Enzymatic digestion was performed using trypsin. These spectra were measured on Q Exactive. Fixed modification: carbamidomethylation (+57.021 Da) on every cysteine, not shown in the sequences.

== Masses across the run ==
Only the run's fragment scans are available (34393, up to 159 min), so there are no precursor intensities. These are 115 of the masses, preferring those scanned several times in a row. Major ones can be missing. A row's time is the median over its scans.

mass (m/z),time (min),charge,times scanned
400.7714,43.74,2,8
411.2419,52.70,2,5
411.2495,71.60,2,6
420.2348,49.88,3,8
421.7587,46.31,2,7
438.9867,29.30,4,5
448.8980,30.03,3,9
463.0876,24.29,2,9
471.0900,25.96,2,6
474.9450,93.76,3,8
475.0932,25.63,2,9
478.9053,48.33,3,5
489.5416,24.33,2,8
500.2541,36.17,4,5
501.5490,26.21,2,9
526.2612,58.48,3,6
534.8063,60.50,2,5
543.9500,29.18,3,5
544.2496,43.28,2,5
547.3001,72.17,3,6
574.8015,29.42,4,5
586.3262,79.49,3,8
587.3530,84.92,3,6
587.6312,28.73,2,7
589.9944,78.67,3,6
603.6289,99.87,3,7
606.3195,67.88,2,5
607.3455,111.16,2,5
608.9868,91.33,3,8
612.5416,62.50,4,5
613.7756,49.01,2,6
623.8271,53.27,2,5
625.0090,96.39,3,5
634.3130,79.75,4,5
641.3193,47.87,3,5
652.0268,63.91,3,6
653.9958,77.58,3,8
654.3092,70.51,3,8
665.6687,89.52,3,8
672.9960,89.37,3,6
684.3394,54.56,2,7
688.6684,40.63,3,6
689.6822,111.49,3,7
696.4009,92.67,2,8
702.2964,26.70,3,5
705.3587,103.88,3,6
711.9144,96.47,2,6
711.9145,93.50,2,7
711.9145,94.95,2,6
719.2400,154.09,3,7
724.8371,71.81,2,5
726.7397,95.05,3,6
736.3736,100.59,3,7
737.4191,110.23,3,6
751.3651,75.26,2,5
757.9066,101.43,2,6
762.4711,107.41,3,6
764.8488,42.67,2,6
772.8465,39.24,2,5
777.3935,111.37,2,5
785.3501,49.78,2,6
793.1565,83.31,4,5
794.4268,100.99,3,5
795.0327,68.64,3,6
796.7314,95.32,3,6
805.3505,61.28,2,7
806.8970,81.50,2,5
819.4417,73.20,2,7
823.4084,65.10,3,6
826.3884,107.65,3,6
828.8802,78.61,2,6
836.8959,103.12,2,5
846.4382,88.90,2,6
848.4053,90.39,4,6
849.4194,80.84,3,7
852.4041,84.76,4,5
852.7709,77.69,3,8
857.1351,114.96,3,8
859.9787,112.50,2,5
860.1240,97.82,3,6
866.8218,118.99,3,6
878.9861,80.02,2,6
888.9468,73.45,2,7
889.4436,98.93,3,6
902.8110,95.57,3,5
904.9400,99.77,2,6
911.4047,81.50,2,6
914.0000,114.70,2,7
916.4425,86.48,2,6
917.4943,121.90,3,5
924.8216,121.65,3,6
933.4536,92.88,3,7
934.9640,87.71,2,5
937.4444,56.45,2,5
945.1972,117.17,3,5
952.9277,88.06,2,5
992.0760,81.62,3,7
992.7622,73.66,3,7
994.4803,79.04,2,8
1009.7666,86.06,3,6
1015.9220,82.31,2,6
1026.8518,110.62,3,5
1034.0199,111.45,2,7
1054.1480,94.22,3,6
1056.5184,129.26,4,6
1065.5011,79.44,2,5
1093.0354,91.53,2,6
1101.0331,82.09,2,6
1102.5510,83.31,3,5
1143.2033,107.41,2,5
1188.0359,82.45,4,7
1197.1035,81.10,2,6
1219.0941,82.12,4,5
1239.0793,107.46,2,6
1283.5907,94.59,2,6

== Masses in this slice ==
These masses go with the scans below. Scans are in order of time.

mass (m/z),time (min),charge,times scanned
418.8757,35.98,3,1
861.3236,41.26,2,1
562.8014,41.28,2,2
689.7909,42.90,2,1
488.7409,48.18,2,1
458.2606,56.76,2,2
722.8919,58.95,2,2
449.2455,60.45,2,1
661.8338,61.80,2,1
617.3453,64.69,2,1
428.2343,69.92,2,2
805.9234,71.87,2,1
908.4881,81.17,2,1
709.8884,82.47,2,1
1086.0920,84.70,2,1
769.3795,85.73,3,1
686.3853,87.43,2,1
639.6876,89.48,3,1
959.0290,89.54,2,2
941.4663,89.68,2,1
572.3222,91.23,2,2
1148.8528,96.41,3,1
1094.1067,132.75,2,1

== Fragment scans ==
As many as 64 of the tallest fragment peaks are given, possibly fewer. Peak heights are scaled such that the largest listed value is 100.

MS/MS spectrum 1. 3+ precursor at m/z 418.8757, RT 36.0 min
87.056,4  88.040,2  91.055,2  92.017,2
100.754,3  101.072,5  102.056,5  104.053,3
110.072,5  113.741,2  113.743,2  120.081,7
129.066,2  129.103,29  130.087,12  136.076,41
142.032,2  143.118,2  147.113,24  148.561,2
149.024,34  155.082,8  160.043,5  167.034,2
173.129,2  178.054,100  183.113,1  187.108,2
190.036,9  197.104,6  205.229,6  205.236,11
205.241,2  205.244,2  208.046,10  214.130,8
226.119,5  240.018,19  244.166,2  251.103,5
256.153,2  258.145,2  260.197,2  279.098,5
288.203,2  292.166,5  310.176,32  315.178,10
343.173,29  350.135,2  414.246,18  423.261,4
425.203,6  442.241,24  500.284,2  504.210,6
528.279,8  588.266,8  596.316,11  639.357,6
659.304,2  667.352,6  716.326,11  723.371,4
Fragment annotation:
- 88.040: D immonium
- 102.056: E immonium
- 129.103: y1-H2O
- 130.087: y1-NH3
- 136.076: Y immonium
- 147.113: y1
- 197.104: b2-NH3
- 214.130: b2
- 226.119: int(PGA)
- 292.166: y2-H2O
- 310.176: y2
- 315.178: a3
- 343.173: b3
- 350.135: int(AYD)
- 414.246: a4
- 425.203: y3
- 442.241: b4
- 504.210: int(PGAYD)
- 588.266: y4
- 596.316: b6
- 639.357: a7
- 659.304: y5
- 667.352: b7
- 716.326: y6
Candidate: GREVPGAYDYK
Estimated confidence: 99%

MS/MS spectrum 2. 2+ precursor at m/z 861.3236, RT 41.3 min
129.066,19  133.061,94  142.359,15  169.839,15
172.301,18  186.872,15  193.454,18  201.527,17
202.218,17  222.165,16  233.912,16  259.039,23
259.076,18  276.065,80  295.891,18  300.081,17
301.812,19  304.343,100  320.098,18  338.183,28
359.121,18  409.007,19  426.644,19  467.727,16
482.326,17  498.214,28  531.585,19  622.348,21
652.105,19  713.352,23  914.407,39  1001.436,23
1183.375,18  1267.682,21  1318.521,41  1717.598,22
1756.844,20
Fragment annotation:
- 276.065: b2
- 338.183: y2
- 359.121: int(QDD)
- 498.214: y3
- 914.407: y7
- 1001.436: y8
- 1318.521: y11
Candidate: DCQDDSSSDTLCYR
Estimated confidence: 90%

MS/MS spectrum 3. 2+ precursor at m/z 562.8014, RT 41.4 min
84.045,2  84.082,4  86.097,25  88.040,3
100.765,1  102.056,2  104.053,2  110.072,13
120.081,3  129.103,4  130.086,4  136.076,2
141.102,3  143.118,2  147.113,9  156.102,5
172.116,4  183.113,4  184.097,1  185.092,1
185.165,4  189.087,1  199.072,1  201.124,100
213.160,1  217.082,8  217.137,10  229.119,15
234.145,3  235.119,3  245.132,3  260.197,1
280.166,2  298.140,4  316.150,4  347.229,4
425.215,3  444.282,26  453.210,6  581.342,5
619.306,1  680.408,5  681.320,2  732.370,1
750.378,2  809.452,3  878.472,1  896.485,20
Fragment annotation:
- 84.045: E-H2O immonium
- 84.082: K-NH3 immonium
- 86.097: L/I immonium
- 88.040: a1
- 102.056: E immonium
- 110.072: H immonium
- 129.103: y1-H2O
- 130.086: y1-NH3
- 147.113: y1
- 185.092: int(PS)
- 189.087: int(SE-CO)
- 199.072: int(SE-H2O)
- 201.124: a2
- 217.082: int(SE)
- 229.119: b2
- 235.119: int(HP)
- 260.197: y2
- 298.140: b3-H2O
- 316.150: b3
- 347.229: y3
- 444.282: y4
- 453.210: int(SEVH)
- 581.342: y5
- 680.408: y6
- 681.320: b6
- 809.452: y7
- 878.472: y8-H2O
- 896.485: y8
Candidate: DISEVHPSIK
Estimated confidence: 99%

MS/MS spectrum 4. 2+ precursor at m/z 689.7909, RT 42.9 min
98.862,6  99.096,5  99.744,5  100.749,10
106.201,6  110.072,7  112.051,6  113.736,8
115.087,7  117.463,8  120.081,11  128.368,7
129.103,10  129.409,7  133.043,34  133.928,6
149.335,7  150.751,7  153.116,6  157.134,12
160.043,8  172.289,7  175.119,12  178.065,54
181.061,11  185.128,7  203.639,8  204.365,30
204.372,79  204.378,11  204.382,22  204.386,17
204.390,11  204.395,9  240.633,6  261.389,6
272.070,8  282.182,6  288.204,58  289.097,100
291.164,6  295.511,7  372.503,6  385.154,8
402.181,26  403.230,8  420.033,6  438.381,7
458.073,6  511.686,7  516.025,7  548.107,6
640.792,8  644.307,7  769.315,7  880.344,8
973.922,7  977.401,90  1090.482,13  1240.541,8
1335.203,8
Fragment annotation:
- 133.043: a1
- 175.119: y1
- 272.070: b2-NH3
- 288.204: y2
- 289.097: b2
- 385.154: b3-NH3
- 402.181: b3
- 403.230: y3
- 880.344: y7
- 977.401: y8
- 1090.482: y9
Candidate: CQLPCDSDDIR
Estimated confidence: 99%

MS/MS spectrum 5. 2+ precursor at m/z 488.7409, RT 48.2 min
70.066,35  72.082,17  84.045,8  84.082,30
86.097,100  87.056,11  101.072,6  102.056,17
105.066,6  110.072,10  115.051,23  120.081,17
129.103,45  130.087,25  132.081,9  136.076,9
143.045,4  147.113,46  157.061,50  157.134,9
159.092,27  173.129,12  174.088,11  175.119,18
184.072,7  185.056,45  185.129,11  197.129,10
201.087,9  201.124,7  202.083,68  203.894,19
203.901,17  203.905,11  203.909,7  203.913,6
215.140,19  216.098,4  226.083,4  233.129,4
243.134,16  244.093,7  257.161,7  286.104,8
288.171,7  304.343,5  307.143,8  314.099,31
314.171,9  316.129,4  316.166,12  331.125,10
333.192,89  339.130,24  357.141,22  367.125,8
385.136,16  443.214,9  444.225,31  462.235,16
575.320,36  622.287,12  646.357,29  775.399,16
Fragment annotation:
- 84.045: E-H2O immonium
- 84.082: K-NH3 immonium
- 86.097: L/I immonium
- 87.056: N immonium
- 102.056: E immonium
- 129.103: y1-H2O
- 130.087: y1-NH3
- 147.113: y1
- 157.134: int(AL-CO)
- 159.092: W immonium
- 174.088: a2
- 184.072: b2-H2O
- 185.056: b2-NH3
- 185.129: int(AL)
- 201.087: int(EA)
- 202.083: b2
- 215.140: int(LE-CO)
- 216.098: int(NE-CO)
- 226.083: int(NE-H2O)
- 243.134: int(LE)
- 244.093: int(NE)
- 314.099: b3-NH3
- 314.171: int(EAL)
- 316.129: int(EW)
- 316.166: y2-NH3
- 331.125: b3
- 333.192: y2
- 385.136: b4-NH3
- 443.214: int(EALE)
- 444.225: y3-H2O
- 462.235: y3
- 575.320: y4
- 646.357: y5
- 775.399: y6
Candidate: SNEALEWK
Estimated confidence: 99%

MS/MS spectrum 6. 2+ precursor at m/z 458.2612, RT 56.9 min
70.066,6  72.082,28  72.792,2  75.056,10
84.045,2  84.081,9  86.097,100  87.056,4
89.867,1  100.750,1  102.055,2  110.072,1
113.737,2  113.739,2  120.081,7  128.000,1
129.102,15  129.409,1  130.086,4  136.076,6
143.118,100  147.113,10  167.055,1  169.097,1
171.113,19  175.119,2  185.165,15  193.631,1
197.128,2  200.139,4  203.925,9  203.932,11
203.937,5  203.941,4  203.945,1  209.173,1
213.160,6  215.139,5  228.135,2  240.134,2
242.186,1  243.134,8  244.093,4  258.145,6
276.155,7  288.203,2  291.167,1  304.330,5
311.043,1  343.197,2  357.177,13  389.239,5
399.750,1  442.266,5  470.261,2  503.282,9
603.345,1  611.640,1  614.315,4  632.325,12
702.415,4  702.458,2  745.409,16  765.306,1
Fragment annotation:
- 84.045: E-H2O immonium
- 84.081: K-NH3 immonium
- 86.097: L/I immonium
- 87.056: N immonium
- 102.055: E immonium
- 129.102: y1-H2O
- 130.086: y1-NH3
- 143.118: a2
- 147.113: y1
- 171.113: b2
- 200.139: int(NI-CO)
- 215.139: int(LE-CO)
- 228.135: int(NI)
- 243.134: int(LE)
- 244.093: int(EN)
- 258.145: y2-H2O
- 276.155: y2
- 357.177: int(LEN)
- 389.239: y3
- 470.261: int(ILEN)
- 503.282: y4
- 614.315: y5-H2O
- 632.325: y5
- 745.409: y6
Candidate: GILENIEK
Estimated confidence: 99%

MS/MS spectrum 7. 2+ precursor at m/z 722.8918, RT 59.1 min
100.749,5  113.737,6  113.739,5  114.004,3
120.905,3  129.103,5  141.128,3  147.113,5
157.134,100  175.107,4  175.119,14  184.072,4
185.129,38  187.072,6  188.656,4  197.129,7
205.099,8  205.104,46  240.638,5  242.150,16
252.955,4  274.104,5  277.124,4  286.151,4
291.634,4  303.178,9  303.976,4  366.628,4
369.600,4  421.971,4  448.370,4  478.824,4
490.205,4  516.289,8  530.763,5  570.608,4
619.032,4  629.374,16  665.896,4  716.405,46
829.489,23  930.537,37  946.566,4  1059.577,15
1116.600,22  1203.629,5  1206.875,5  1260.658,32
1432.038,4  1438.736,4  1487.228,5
Fragment annotation:
- 157.134: a2
- 175.119: y1
- 185.129: b2
- 187.072: int(GE)
- 242.150: b3
- 274.104: int(SGE)
- 286.151: y2-NH3
- 303.178: y2
- 516.289: y4
- 629.374: y5
- 716.405: y6
- 829.489: y7
- 930.537: y8
- 1059.577: y9
- 1116.600: y10
- 1203.629: y11
- 1260.658: y12
Candidate: AIGSGETLSLNVQR
Estimated confidence: 99%

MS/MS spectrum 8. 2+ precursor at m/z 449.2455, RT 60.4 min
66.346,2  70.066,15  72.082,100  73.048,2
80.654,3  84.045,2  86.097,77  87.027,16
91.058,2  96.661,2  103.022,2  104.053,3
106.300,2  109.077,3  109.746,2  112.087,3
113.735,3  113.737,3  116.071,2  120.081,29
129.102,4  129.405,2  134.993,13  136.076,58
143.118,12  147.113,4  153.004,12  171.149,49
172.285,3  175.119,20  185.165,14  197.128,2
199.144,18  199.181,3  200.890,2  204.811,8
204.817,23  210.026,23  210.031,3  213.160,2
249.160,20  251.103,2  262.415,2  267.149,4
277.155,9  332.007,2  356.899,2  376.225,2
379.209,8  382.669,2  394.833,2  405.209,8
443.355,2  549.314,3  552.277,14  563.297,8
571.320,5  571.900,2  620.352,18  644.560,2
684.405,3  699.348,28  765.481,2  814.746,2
Fragment annotation:
- 72.082: V immonium
- 84.045: E-H2O immonium
- 112.087: R-NH3 immonium
- 120.081: F immonium
- 171.149: a2
- 175.119: y1
- 199.144: b2
- 405.209: y3
- 552.277: y4
- 699.348: y5
Candidate: VVFFTER
Estimated confidence: 90%

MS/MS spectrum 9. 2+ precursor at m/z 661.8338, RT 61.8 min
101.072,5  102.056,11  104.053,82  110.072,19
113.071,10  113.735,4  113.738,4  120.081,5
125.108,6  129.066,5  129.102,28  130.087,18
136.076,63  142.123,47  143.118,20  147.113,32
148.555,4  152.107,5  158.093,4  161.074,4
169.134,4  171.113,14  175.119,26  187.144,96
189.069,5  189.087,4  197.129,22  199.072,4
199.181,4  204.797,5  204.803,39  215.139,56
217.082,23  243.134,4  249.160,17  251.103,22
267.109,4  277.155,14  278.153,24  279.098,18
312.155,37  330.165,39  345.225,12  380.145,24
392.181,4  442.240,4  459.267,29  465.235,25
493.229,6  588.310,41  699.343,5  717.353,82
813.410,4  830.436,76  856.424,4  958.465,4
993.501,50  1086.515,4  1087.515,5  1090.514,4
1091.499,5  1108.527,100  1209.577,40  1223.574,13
Fragment annotation:
- 102.056: E immonium
- 136.076: Y immonium
- 143.118: int(GL-CO)
- 158.093: y1-NH3
- 171.113: int(GL)
- 175.119: y1
- 187.144: a2
- 189.087: int(TD-CO)
- 197.129: b2-H2O
- 199.072: int(TD-H2O)
- 215.139: b2
- 217.082: int(TD)
- 243.134: int(LE)
- 249.160: int(YL-CO)
- 251.103: int(DY-CO)
- 277.155: int(YL)
- 279.098: int(DY)
- 312.155: b3-H2O
- 330.165: b3
- 345.225: y3
- 380.145: int(TDY)
- 392.181: int(DYL)
- 442.240: y4-NH3
- 459.267: y4
- 465.235: a4
- 493.229: b4
- 588.310: y5
- 699.343: y6-H2O
- 717.353: y6
- 813.410: y7-NH3
- 830.436: y7
- 993.501: y8
- 1090.514: y9-H2O
- 1091.499: y9-NH3
- 1108.527: y9
- 1209.577: y10
Candidate: ITDYLEENGLR
Estimated confidence: 99%

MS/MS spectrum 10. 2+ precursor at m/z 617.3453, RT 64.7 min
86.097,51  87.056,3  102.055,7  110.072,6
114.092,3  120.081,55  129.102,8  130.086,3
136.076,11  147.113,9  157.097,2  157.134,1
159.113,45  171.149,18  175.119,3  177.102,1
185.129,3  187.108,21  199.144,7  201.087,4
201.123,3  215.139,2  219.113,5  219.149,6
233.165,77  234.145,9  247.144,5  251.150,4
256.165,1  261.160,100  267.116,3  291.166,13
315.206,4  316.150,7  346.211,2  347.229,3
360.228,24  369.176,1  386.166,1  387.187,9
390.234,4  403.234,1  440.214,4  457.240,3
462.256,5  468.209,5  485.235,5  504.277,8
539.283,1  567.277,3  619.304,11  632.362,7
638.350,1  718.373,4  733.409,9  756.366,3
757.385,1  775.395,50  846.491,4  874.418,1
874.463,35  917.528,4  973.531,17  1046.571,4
Fragment annotation:
- 86.097: L/I immonium
- 87.056: N immonium
- 120.081: F immonium
- 129.102: y1-H2O
- 130.086: y1-NH3
- 147.113: y1
- 157.097: int(VG)
- 171.149: int(VV-CO)
- 199.144: int(VV)
- 219.149: int(FV-CO)
- 233.165: a2
- 234.145: y2
- 247.144: int(FV)
- 256.165: int(VVG)
- 261.160: b2
- 291.166: y3
- 346.211: int(FVV)
- 360.228: b3
- 386.166: int(GVDN)
- 390.234: y4
- 403.234: int(FVVG)
- 504.277: y5
- 619.304: y6
- 718.373: y7
- 757.385: y8-H2O
- 775.395: y8
- 874.463: y9
- 973.531: y10
Candidate: LFVVGVDNVGSK
Estimated confidence: 99%
Probably co-isolated: SVEALTGIDISK [z=2] - b2 187.108, b3 316.150, y3 347.229, b4 387.187, y4 462.256, y6 632.362, y7 733.409, y8 846.491, y9 917.528, y10 1046.571

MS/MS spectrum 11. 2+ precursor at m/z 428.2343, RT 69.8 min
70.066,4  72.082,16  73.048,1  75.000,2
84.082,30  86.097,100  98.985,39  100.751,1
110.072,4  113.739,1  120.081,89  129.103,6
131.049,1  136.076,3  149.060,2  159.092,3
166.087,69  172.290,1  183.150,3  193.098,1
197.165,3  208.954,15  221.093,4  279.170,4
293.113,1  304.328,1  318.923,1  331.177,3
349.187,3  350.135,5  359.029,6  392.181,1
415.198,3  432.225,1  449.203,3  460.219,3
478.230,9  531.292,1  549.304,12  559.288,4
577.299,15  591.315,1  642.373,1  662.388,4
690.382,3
Fragment annotation:
- 72.082: V immonium
- 84.082: K-NH3 immonium
- 86.097: L/I immonium
- 120.081: F immonium
- 136.076: Y immonium
- 166.087: y1
- 193.098: int(GY-CO)
- 221.093: int(GY)
- 279.170: y2
- 293.113: int(YE)
- 331.177: b3-H2O
- 349.187: b3
- 350.135: int(GYE)
- 392.181: int(YEV)
- 449.203: int(GYEV)
- 460.219: b4-H2O
- 478.230: b4
- 549.304: a5
- 559.288: b5-H2O
- 577.299: b5
- 662.388: a6
- 690.382: b6
Candidate: KGYEVLF
Estimated confidence: 90%

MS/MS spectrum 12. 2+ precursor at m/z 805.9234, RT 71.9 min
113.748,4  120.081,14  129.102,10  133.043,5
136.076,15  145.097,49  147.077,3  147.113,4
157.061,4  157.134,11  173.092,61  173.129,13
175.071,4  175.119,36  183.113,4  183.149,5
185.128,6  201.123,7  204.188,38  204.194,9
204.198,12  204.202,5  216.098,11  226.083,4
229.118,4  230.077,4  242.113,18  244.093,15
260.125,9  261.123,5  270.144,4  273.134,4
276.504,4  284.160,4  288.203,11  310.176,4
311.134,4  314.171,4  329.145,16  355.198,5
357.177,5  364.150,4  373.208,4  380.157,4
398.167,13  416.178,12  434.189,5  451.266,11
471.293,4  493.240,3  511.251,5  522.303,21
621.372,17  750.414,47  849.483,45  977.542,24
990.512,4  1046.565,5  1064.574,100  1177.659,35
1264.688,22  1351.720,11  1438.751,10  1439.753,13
Fragment annotation:
- 136.076: Y immonium
- 145.097: a2
- 147.077: int(SS-CO)
- 157.061: int(SS-H2O)
- 173.092: b2
- 173.129: int(SL-CO)
- 175.071: int(SS)
- 175.119: y1
- 183.113: int(SL-H2O)
- 201.123: int(SL)
- 216.098: int(SQ)
- 229.118: int(VE)
- 242.113: b3-H2O
- 260.125: b3
- 288.203: y2
- 329.145: b4-H2O
- 357.177: int(QVE)
- 416.178: b5-H2O
- 434.189: b5
- 451.266: y3
- 522.303: y4
- 621.372: y5
- 750.414: y6
- 849.483: y7
- 977.542: y8
- 1046.565: y9-H2O
- 1064.574: y9
- 1177.659: y10
- 1264.688: y11
- 1351.720: y12
- 1438.751: y13
- 1439.753: y13 isotope
Candidate: TASSSLSQVEVAYLR
Estimated confidence: 99%

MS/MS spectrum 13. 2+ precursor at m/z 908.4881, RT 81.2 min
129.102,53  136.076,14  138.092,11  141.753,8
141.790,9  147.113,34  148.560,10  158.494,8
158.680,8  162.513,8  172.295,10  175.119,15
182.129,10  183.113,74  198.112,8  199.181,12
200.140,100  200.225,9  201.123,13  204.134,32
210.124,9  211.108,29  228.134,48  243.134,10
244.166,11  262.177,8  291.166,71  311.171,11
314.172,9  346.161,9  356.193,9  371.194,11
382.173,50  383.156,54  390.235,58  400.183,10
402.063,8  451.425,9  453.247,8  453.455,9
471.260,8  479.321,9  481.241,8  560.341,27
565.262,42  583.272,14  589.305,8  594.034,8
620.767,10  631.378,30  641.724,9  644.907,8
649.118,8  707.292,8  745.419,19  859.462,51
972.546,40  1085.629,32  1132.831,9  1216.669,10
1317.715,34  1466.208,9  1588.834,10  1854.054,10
Fragment annotation:
- 129.102: y1-H2O
- 147.113: y1
- 183.113: int(VT-H2O)
- 200.140: a2
- 201.123: int(VT)
- 204.134: y2
- 210.124: b2-H2O
- 211.108: b2-NH3
- 228.134: b2
- 291.166: y3
- 356.193: int(NAGI)
- 371.194: int(VGDV)
- 382.173: b4-H2O
- 383.156: b4-NH3
- 390.235: y4
- 400.183: b4
- 481.241: b5-H2O
- 560.341: y6
- 583.272: b6-NH3
- 631.378: y7
- 745.419: y8
- 859.462: y9
- 972.546: y10
- 1085.629: y11
- 1216.669: y12
- 1317.715: y13
- 1588.834: y16
Candidate: QVGDVTMLINNAGIVSGK
Estimated confidence: 99%

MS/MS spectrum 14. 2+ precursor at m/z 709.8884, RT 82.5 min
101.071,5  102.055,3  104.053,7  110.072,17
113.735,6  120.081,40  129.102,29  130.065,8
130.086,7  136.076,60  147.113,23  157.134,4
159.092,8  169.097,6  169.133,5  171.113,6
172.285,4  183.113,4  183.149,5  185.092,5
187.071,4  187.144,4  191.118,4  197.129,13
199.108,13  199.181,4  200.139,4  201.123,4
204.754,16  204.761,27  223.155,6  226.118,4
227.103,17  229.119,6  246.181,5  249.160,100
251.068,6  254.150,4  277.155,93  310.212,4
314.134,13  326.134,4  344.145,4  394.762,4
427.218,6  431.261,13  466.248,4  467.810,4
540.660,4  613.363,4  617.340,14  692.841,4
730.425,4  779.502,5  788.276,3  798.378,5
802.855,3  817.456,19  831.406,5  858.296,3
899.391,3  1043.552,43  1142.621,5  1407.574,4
Fragment annotation:
- 101.071: Q immonium
- 102.055: E immonium
- 129.102: y1-H2O
- 130.086: y1-NH3
- 136.076: Y immonium
- 147.113: y1
- 159.092: W immonium
- 169.133: int(VP-CO)
- 183.113: int(SL-H2O)
- 197.129: int(VP)
- 199.108: int(PE-CO)
- 201.123: int(SL)
- 227.103: int(PE)
- 246.181: y2
- 249.160: a2
- 277.155: b2
- 314.134: int(PES)
- 427.218: int(PESL)
- 431.261: y4
- 617.340: y5
- 730.425: y6
- 817.456: y7
- 1043.552: y9
- 1142.621: y10
Candidate: LYVPESLWGQVK
Estimated confidence: 99%

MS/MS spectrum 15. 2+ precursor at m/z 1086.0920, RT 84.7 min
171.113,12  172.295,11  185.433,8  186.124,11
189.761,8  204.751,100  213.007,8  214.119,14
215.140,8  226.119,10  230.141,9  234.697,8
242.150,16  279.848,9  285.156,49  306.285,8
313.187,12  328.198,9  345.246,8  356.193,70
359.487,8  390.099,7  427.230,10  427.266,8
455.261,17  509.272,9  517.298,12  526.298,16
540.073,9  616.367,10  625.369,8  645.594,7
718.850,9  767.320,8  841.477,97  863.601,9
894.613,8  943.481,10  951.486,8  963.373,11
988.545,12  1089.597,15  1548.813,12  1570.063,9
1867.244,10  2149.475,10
Fragment annotation:
- 171.113: int(VA)
- 186.124: a2
- 214.119: b2
- 215.140: int(IT)
- 226.119: int(PQ)
- 242.150: int(QL)
- 285.156: b3
- 313.187: int(AAVA)
- 328.198: a4
- 356.193: b4
- 427.266: a5
- 455.261: b5
- 509.272: b6-NH3
- 517.298: y4
- 526.298: b6
- 616.367: y5
- 625.369: b7
- 841.477: y7
- 951.486: b10-H2O
- 988.545: y8
- 1089.597: y9
Candidate: NVAAVAVETNITFPQVEQLK
Estimated confidence: 99%

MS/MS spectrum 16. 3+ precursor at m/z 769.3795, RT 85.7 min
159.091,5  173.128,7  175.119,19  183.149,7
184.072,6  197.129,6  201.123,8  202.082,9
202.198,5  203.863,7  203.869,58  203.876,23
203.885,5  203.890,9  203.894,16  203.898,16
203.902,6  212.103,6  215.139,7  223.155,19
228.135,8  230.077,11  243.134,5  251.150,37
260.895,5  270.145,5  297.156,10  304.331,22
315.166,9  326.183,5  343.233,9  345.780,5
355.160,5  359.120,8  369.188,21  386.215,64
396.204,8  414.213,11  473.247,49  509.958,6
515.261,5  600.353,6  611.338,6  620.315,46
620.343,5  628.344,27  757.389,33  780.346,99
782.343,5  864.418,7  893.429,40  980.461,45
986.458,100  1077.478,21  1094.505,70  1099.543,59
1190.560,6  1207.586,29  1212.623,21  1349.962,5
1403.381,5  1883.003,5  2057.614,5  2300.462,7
Fragment annotation:
- 173.128: int(SL-CO)
- 175.119: y1
- 184.072: int(NS-H2O)
- 197.129: int(TL-H2O)
- 201.123: int(SL)
- 202.082: int(NS)
- 212.103: int(PN)
- 215.139: int(TL)
- 223.155: a2
- 228.135: int(IN)
- 230.077: int(GGD)
- 243.134: int(LE)
- 251.150: b2
- 297.156: int(INS-H2O)
- 315.166: int(INS)
- 359.120: int(EGGD)
- 369.188: y3-NH3
- 386.215: y3
- 396.204: b3-H2O
- 414.213: b3
- 473.247: y4
- 515.261: b4
- 600.353: a5
- 620.315: y5
- 628.344: b5
- 757.389: b6
- 780.346: y6
- 893.429: y7
- 980.461: y8
- 986.458: b9
- 1077.478: y9-NH3
- 1094.505: y9
- 1099.543: b10
- 1190.560: y10-NH3
- 1207.586: y10
- 1212.623: b11
Candidate: HLYTLEGGDIINSLCFSPNR
Estimated confidence: 99%

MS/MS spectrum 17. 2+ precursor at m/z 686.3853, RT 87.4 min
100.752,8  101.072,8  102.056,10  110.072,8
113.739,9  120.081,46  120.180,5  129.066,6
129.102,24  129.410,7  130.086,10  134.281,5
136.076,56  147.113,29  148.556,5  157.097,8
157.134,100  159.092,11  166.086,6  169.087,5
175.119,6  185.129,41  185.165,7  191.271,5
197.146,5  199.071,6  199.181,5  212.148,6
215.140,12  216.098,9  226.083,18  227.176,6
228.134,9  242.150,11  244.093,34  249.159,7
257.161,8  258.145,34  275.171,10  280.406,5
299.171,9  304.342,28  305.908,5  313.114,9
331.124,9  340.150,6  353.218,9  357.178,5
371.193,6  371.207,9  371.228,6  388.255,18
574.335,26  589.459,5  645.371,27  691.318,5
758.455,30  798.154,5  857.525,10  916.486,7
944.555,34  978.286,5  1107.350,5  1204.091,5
Fragment annotation:
- 101.072: Q immonium
- 102.056: E immonium
- 129.102: y1-H2O
- 130.086: y1-NH3
- 147.113: y1
- 157.134: a2
- 159.092: W immonium
- 185.129: b2
- 216.098: int(NE-CO)
- 226.083: int(NE-H2O)
- 228.134: int(LN)
- 242.150: int(IQ)
- 244.093: int(NE)
- 257.161: y2-H2O
- 258.145: y2-NH3
- 275.171: y2
- 299.171: b3
- 313.114: int(NES-H2O)
- 331.124: int(NES)
- 357.178: int(LNE)
- 371.207: int(LAW)
- 371.228: y3-NH3
- 388.255: y3
- 574.335: y4
- 645.371: y5
- 758.455: y6
- 857.525: y7
- 944.555: y8
Candidate: ALNESVLAWIQK
Estimated confidence: 99%

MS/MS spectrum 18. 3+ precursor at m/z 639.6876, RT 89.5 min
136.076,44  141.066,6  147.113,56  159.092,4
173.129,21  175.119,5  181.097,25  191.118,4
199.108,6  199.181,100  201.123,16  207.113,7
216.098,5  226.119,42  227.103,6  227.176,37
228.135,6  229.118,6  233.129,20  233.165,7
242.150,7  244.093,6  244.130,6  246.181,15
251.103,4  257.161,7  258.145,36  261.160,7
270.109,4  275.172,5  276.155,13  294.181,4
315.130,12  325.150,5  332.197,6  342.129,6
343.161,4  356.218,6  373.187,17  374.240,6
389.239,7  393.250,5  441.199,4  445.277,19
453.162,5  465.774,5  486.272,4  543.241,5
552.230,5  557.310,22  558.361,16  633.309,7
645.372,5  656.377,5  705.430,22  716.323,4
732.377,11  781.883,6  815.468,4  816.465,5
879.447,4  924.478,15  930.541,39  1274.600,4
Fragment annotation:
- 147.113: y1
- 199.181: a2
- 201.123: int(EV-CO)
- 216.098: int(NE-CO)
- 226.119: int(PQ)
- 227.176: b2
- 228.135: int(VQ)
- 229.118: int(EV)
- 233.165: int(FL-CO)
- 244.093: int(NE)
- 257.161: y2-H2O
- 258.145: y2-NH3
- 261.160: int(FL)
- 275.172: y2
- 315.130: int(NEA)
- 325.150: int(EVN-H2O)
- 332.197: int(FLA)
- 343.161: int(EVN)
- 356.218: b3
- 373.187: int(PQF)
- 374.240: y3
- 445.277: y4
- 465.774: y8++
- 486.272: int(PQFL)
- 557.310: int(PQFLA)
- 558.361: y5
- 656.377: int(PQFLAV)
- 705.430: y6
- 816.465: y7-NH3
- 930.541: y8
Candidate: LIEVNEAFAPQFLAVQK
Estimated confidence: 99%

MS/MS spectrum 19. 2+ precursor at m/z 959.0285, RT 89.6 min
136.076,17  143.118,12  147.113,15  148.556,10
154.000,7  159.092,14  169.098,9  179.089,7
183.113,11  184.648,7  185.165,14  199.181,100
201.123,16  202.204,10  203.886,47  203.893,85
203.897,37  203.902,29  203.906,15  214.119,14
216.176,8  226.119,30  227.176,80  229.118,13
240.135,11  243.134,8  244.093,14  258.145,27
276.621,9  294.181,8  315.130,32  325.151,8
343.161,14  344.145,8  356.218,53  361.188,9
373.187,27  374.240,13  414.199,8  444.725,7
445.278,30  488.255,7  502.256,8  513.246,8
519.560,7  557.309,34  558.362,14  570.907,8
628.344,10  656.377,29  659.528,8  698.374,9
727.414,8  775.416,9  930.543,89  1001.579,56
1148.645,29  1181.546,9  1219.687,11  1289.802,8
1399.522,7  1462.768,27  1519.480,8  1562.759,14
Same neutral mass as scan 18, in a different charge state and at about the same time. The peaks in common include scan 18's b2, b3, y1, y3, y4, y5 and y8.
Fragment annotation:
- 147.113: y1
- 169.098: int(AP)
- 199.181: a2
- 201.123: int(EV-CO)
- 214.119: int(VN)
- 226.119: int(PQ)
- 227.176: b2
- 229.118: int(EV)
- 243.134: int(IE)
- 244.093: int(NE)
- 258.145: y2-NH3
- 315.130: int(NEA)
- 325.151: int(EVN-H2O)
- 343.161: int(EVN)
- 356.218: b3
- 373.187: int(PQF)
- 374.240: y3
- 414.199: int(VNEA)
- 445.278: y4
- 557.309: int(PQFLA)
- 558.362: y5
- 656.377: int(PQFLAV)
- 698.374: b6
- 930.543: y8
- 1001.579: y9
- 1148.645: y10
- 1219.687: y11
- 1462.768: y13
Candidate: LIEVNEAFAPQFLAVQK
Estimated confidence: 99%

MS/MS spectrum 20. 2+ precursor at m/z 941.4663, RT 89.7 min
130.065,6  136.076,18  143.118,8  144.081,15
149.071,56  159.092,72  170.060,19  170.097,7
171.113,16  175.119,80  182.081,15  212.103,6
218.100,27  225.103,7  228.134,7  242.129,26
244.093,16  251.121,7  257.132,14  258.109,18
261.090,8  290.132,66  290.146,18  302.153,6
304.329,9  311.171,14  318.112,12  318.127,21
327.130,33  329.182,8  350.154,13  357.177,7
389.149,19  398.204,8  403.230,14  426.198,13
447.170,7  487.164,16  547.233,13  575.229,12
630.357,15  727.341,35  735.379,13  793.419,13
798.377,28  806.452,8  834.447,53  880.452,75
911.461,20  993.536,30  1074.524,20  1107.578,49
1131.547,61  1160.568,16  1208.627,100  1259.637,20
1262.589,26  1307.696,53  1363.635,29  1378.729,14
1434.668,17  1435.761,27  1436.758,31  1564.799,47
Fragment annotation:
- 136.076: Y immonium
- 143.118: int(AV-CO)
- 159.092: W immonium
- 171.113: int(AV)
- 175.119: y1
- 228.134: int(NI)
- 258.109: int(EGA)
- 261.090: int(ME)
- 290.132: a2
- 290.146: y2
- 311.171: int(TNI-H2O)
- 318.112: int(MEG)
- 318.127: b2
- 329.182: int(TNI)
- 357.177: int(EGAV)
- 389.149: int(MEGA)
- 403.230: y3
- 447.170: b3
- 547.233: a5
- 575.229: b5
- 630.357: y5
- 793.419: y6
- 880.452: y7
- 993.536: y8
- 1107.578: y9
- 1208.627: y10
- 1307.696: y11
- 1378.729: y12
- 1435.761: y13
- 1436.758: y13 isotope
- 1564.799: y14
Candidate: WMEGAVTNISYNLLDR
Estimated confidence: 99%

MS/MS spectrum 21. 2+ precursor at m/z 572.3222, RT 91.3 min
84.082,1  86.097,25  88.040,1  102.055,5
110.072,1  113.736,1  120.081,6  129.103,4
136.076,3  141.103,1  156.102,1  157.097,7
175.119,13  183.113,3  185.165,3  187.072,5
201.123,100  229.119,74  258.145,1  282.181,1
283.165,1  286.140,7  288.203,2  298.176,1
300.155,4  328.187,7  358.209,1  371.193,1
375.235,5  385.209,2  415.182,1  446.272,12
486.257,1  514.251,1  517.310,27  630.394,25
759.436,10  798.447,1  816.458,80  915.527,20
Fragment annotation:
- 86.097: L/I immonium
- 88.040: a1
- 102.055: E immonium
- 129.103: int(VG-CO)
- 157.097: int(VG)
- 175.119: y1
- 187.072: int(GE)
- 201.123: a2
- 229.119: b2
- 286.140: int(VGE)
- 288.203: y2
- 300.155: int(GEL)
- 328.187: b3
- 358.209: y3-NH3
- 371.193: int(GELA)
- 375.235: y3
- 385.209: b4
- 446.272: y4
- 486.257: a5
- 514.251: b5
- 517.310: y5
- 630.394: y6
- 759.436: y7
- 798.447: y8-H2O
- 816.458: y8
- 915.527: y9
Candidate: DLVGELAASIR
Estimated confidence: 99%

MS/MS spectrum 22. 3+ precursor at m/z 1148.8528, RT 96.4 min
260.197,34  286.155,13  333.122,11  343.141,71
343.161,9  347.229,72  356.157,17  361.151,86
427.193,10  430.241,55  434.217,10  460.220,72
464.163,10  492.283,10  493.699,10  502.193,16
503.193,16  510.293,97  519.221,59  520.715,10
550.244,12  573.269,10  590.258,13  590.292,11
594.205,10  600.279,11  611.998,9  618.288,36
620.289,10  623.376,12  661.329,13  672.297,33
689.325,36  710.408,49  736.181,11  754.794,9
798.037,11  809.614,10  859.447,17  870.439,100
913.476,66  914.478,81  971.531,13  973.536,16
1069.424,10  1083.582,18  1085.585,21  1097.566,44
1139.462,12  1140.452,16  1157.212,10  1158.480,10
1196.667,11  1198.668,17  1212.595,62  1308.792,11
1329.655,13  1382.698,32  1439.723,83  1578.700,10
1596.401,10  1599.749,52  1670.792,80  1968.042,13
Fragment annotation:
- 260.197: y2
- 286.155: int(WV)
- 333.122: int(TCA)
- 343.141: b3-H2O
- 343.161: int(LDN)
- 347.229: y3
- 356.157: int(PSGN)
- 361.151: b3
- 460.220: b4
- 464.163: int(MTCA)
- 492.283: y4-H2O
- 503.193: int(DNIC)
- 510.293: y4
- 519.221: int(PSGNY)
- 618.288: int(PSGNYV)
- 623.376: y5
- 710.408: y6
- 870.439: y7
- 1097.566: y9
- 1139.462: b10-H2O
- 1212.595: y10
- 1382.698: y12
- 1439.723: y13
- 1599.749: y14
- 1670.792: y15
Candidate: SSWVMTCAYAPSGNYVACGGLDNICSIYSLK
Estimated confidence: 90%

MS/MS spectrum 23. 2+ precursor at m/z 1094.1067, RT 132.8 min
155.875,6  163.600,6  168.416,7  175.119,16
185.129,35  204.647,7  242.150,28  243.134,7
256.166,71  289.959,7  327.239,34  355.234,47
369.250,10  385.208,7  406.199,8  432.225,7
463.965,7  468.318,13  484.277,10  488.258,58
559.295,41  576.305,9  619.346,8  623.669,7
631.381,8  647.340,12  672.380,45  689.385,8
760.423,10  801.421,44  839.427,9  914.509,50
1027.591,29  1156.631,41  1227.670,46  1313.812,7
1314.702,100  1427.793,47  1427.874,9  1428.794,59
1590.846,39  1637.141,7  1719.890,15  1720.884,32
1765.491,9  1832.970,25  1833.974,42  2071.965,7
Fragment annotation: no ion series assigned
Candidate: no reliable match

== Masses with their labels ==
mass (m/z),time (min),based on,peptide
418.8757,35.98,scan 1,GREVPGAYDYK
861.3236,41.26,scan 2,DCQDDSSSDTLCYR
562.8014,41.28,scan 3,DISEVHPSIK
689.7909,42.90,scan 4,CQLPCDSDDIR
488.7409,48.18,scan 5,SNEALEWK
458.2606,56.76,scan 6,GILENIEK
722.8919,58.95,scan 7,AIGSGETLSLNVQR
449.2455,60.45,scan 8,VVFFTER
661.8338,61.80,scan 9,ITDYLEENGLR
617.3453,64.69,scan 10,LFVVGVDNVGSK
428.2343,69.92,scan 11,KGYEVLF
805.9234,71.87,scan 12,TASSSLSQVEVAYLR
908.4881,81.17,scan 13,QVGDVTMLINNAGIVSGK
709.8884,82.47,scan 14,LYVPESLWGQVK
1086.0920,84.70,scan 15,NVAAVAVETNITFPQVEQLK
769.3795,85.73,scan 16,HLYTLEGGDIINSLCFSPNR
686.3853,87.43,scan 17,ALNESVLAWIQK
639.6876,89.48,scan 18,LIEVNEAFAPQFLAVQK
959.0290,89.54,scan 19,LIEVNEAFAPQFLAVQK
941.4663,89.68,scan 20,WMEGAVTNISYNLLDR
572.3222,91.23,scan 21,DLVGELAASIR
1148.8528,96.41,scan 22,SSWVMTCAYAPSGNYVACGGLDNICSIYSLK
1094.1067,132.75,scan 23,unknown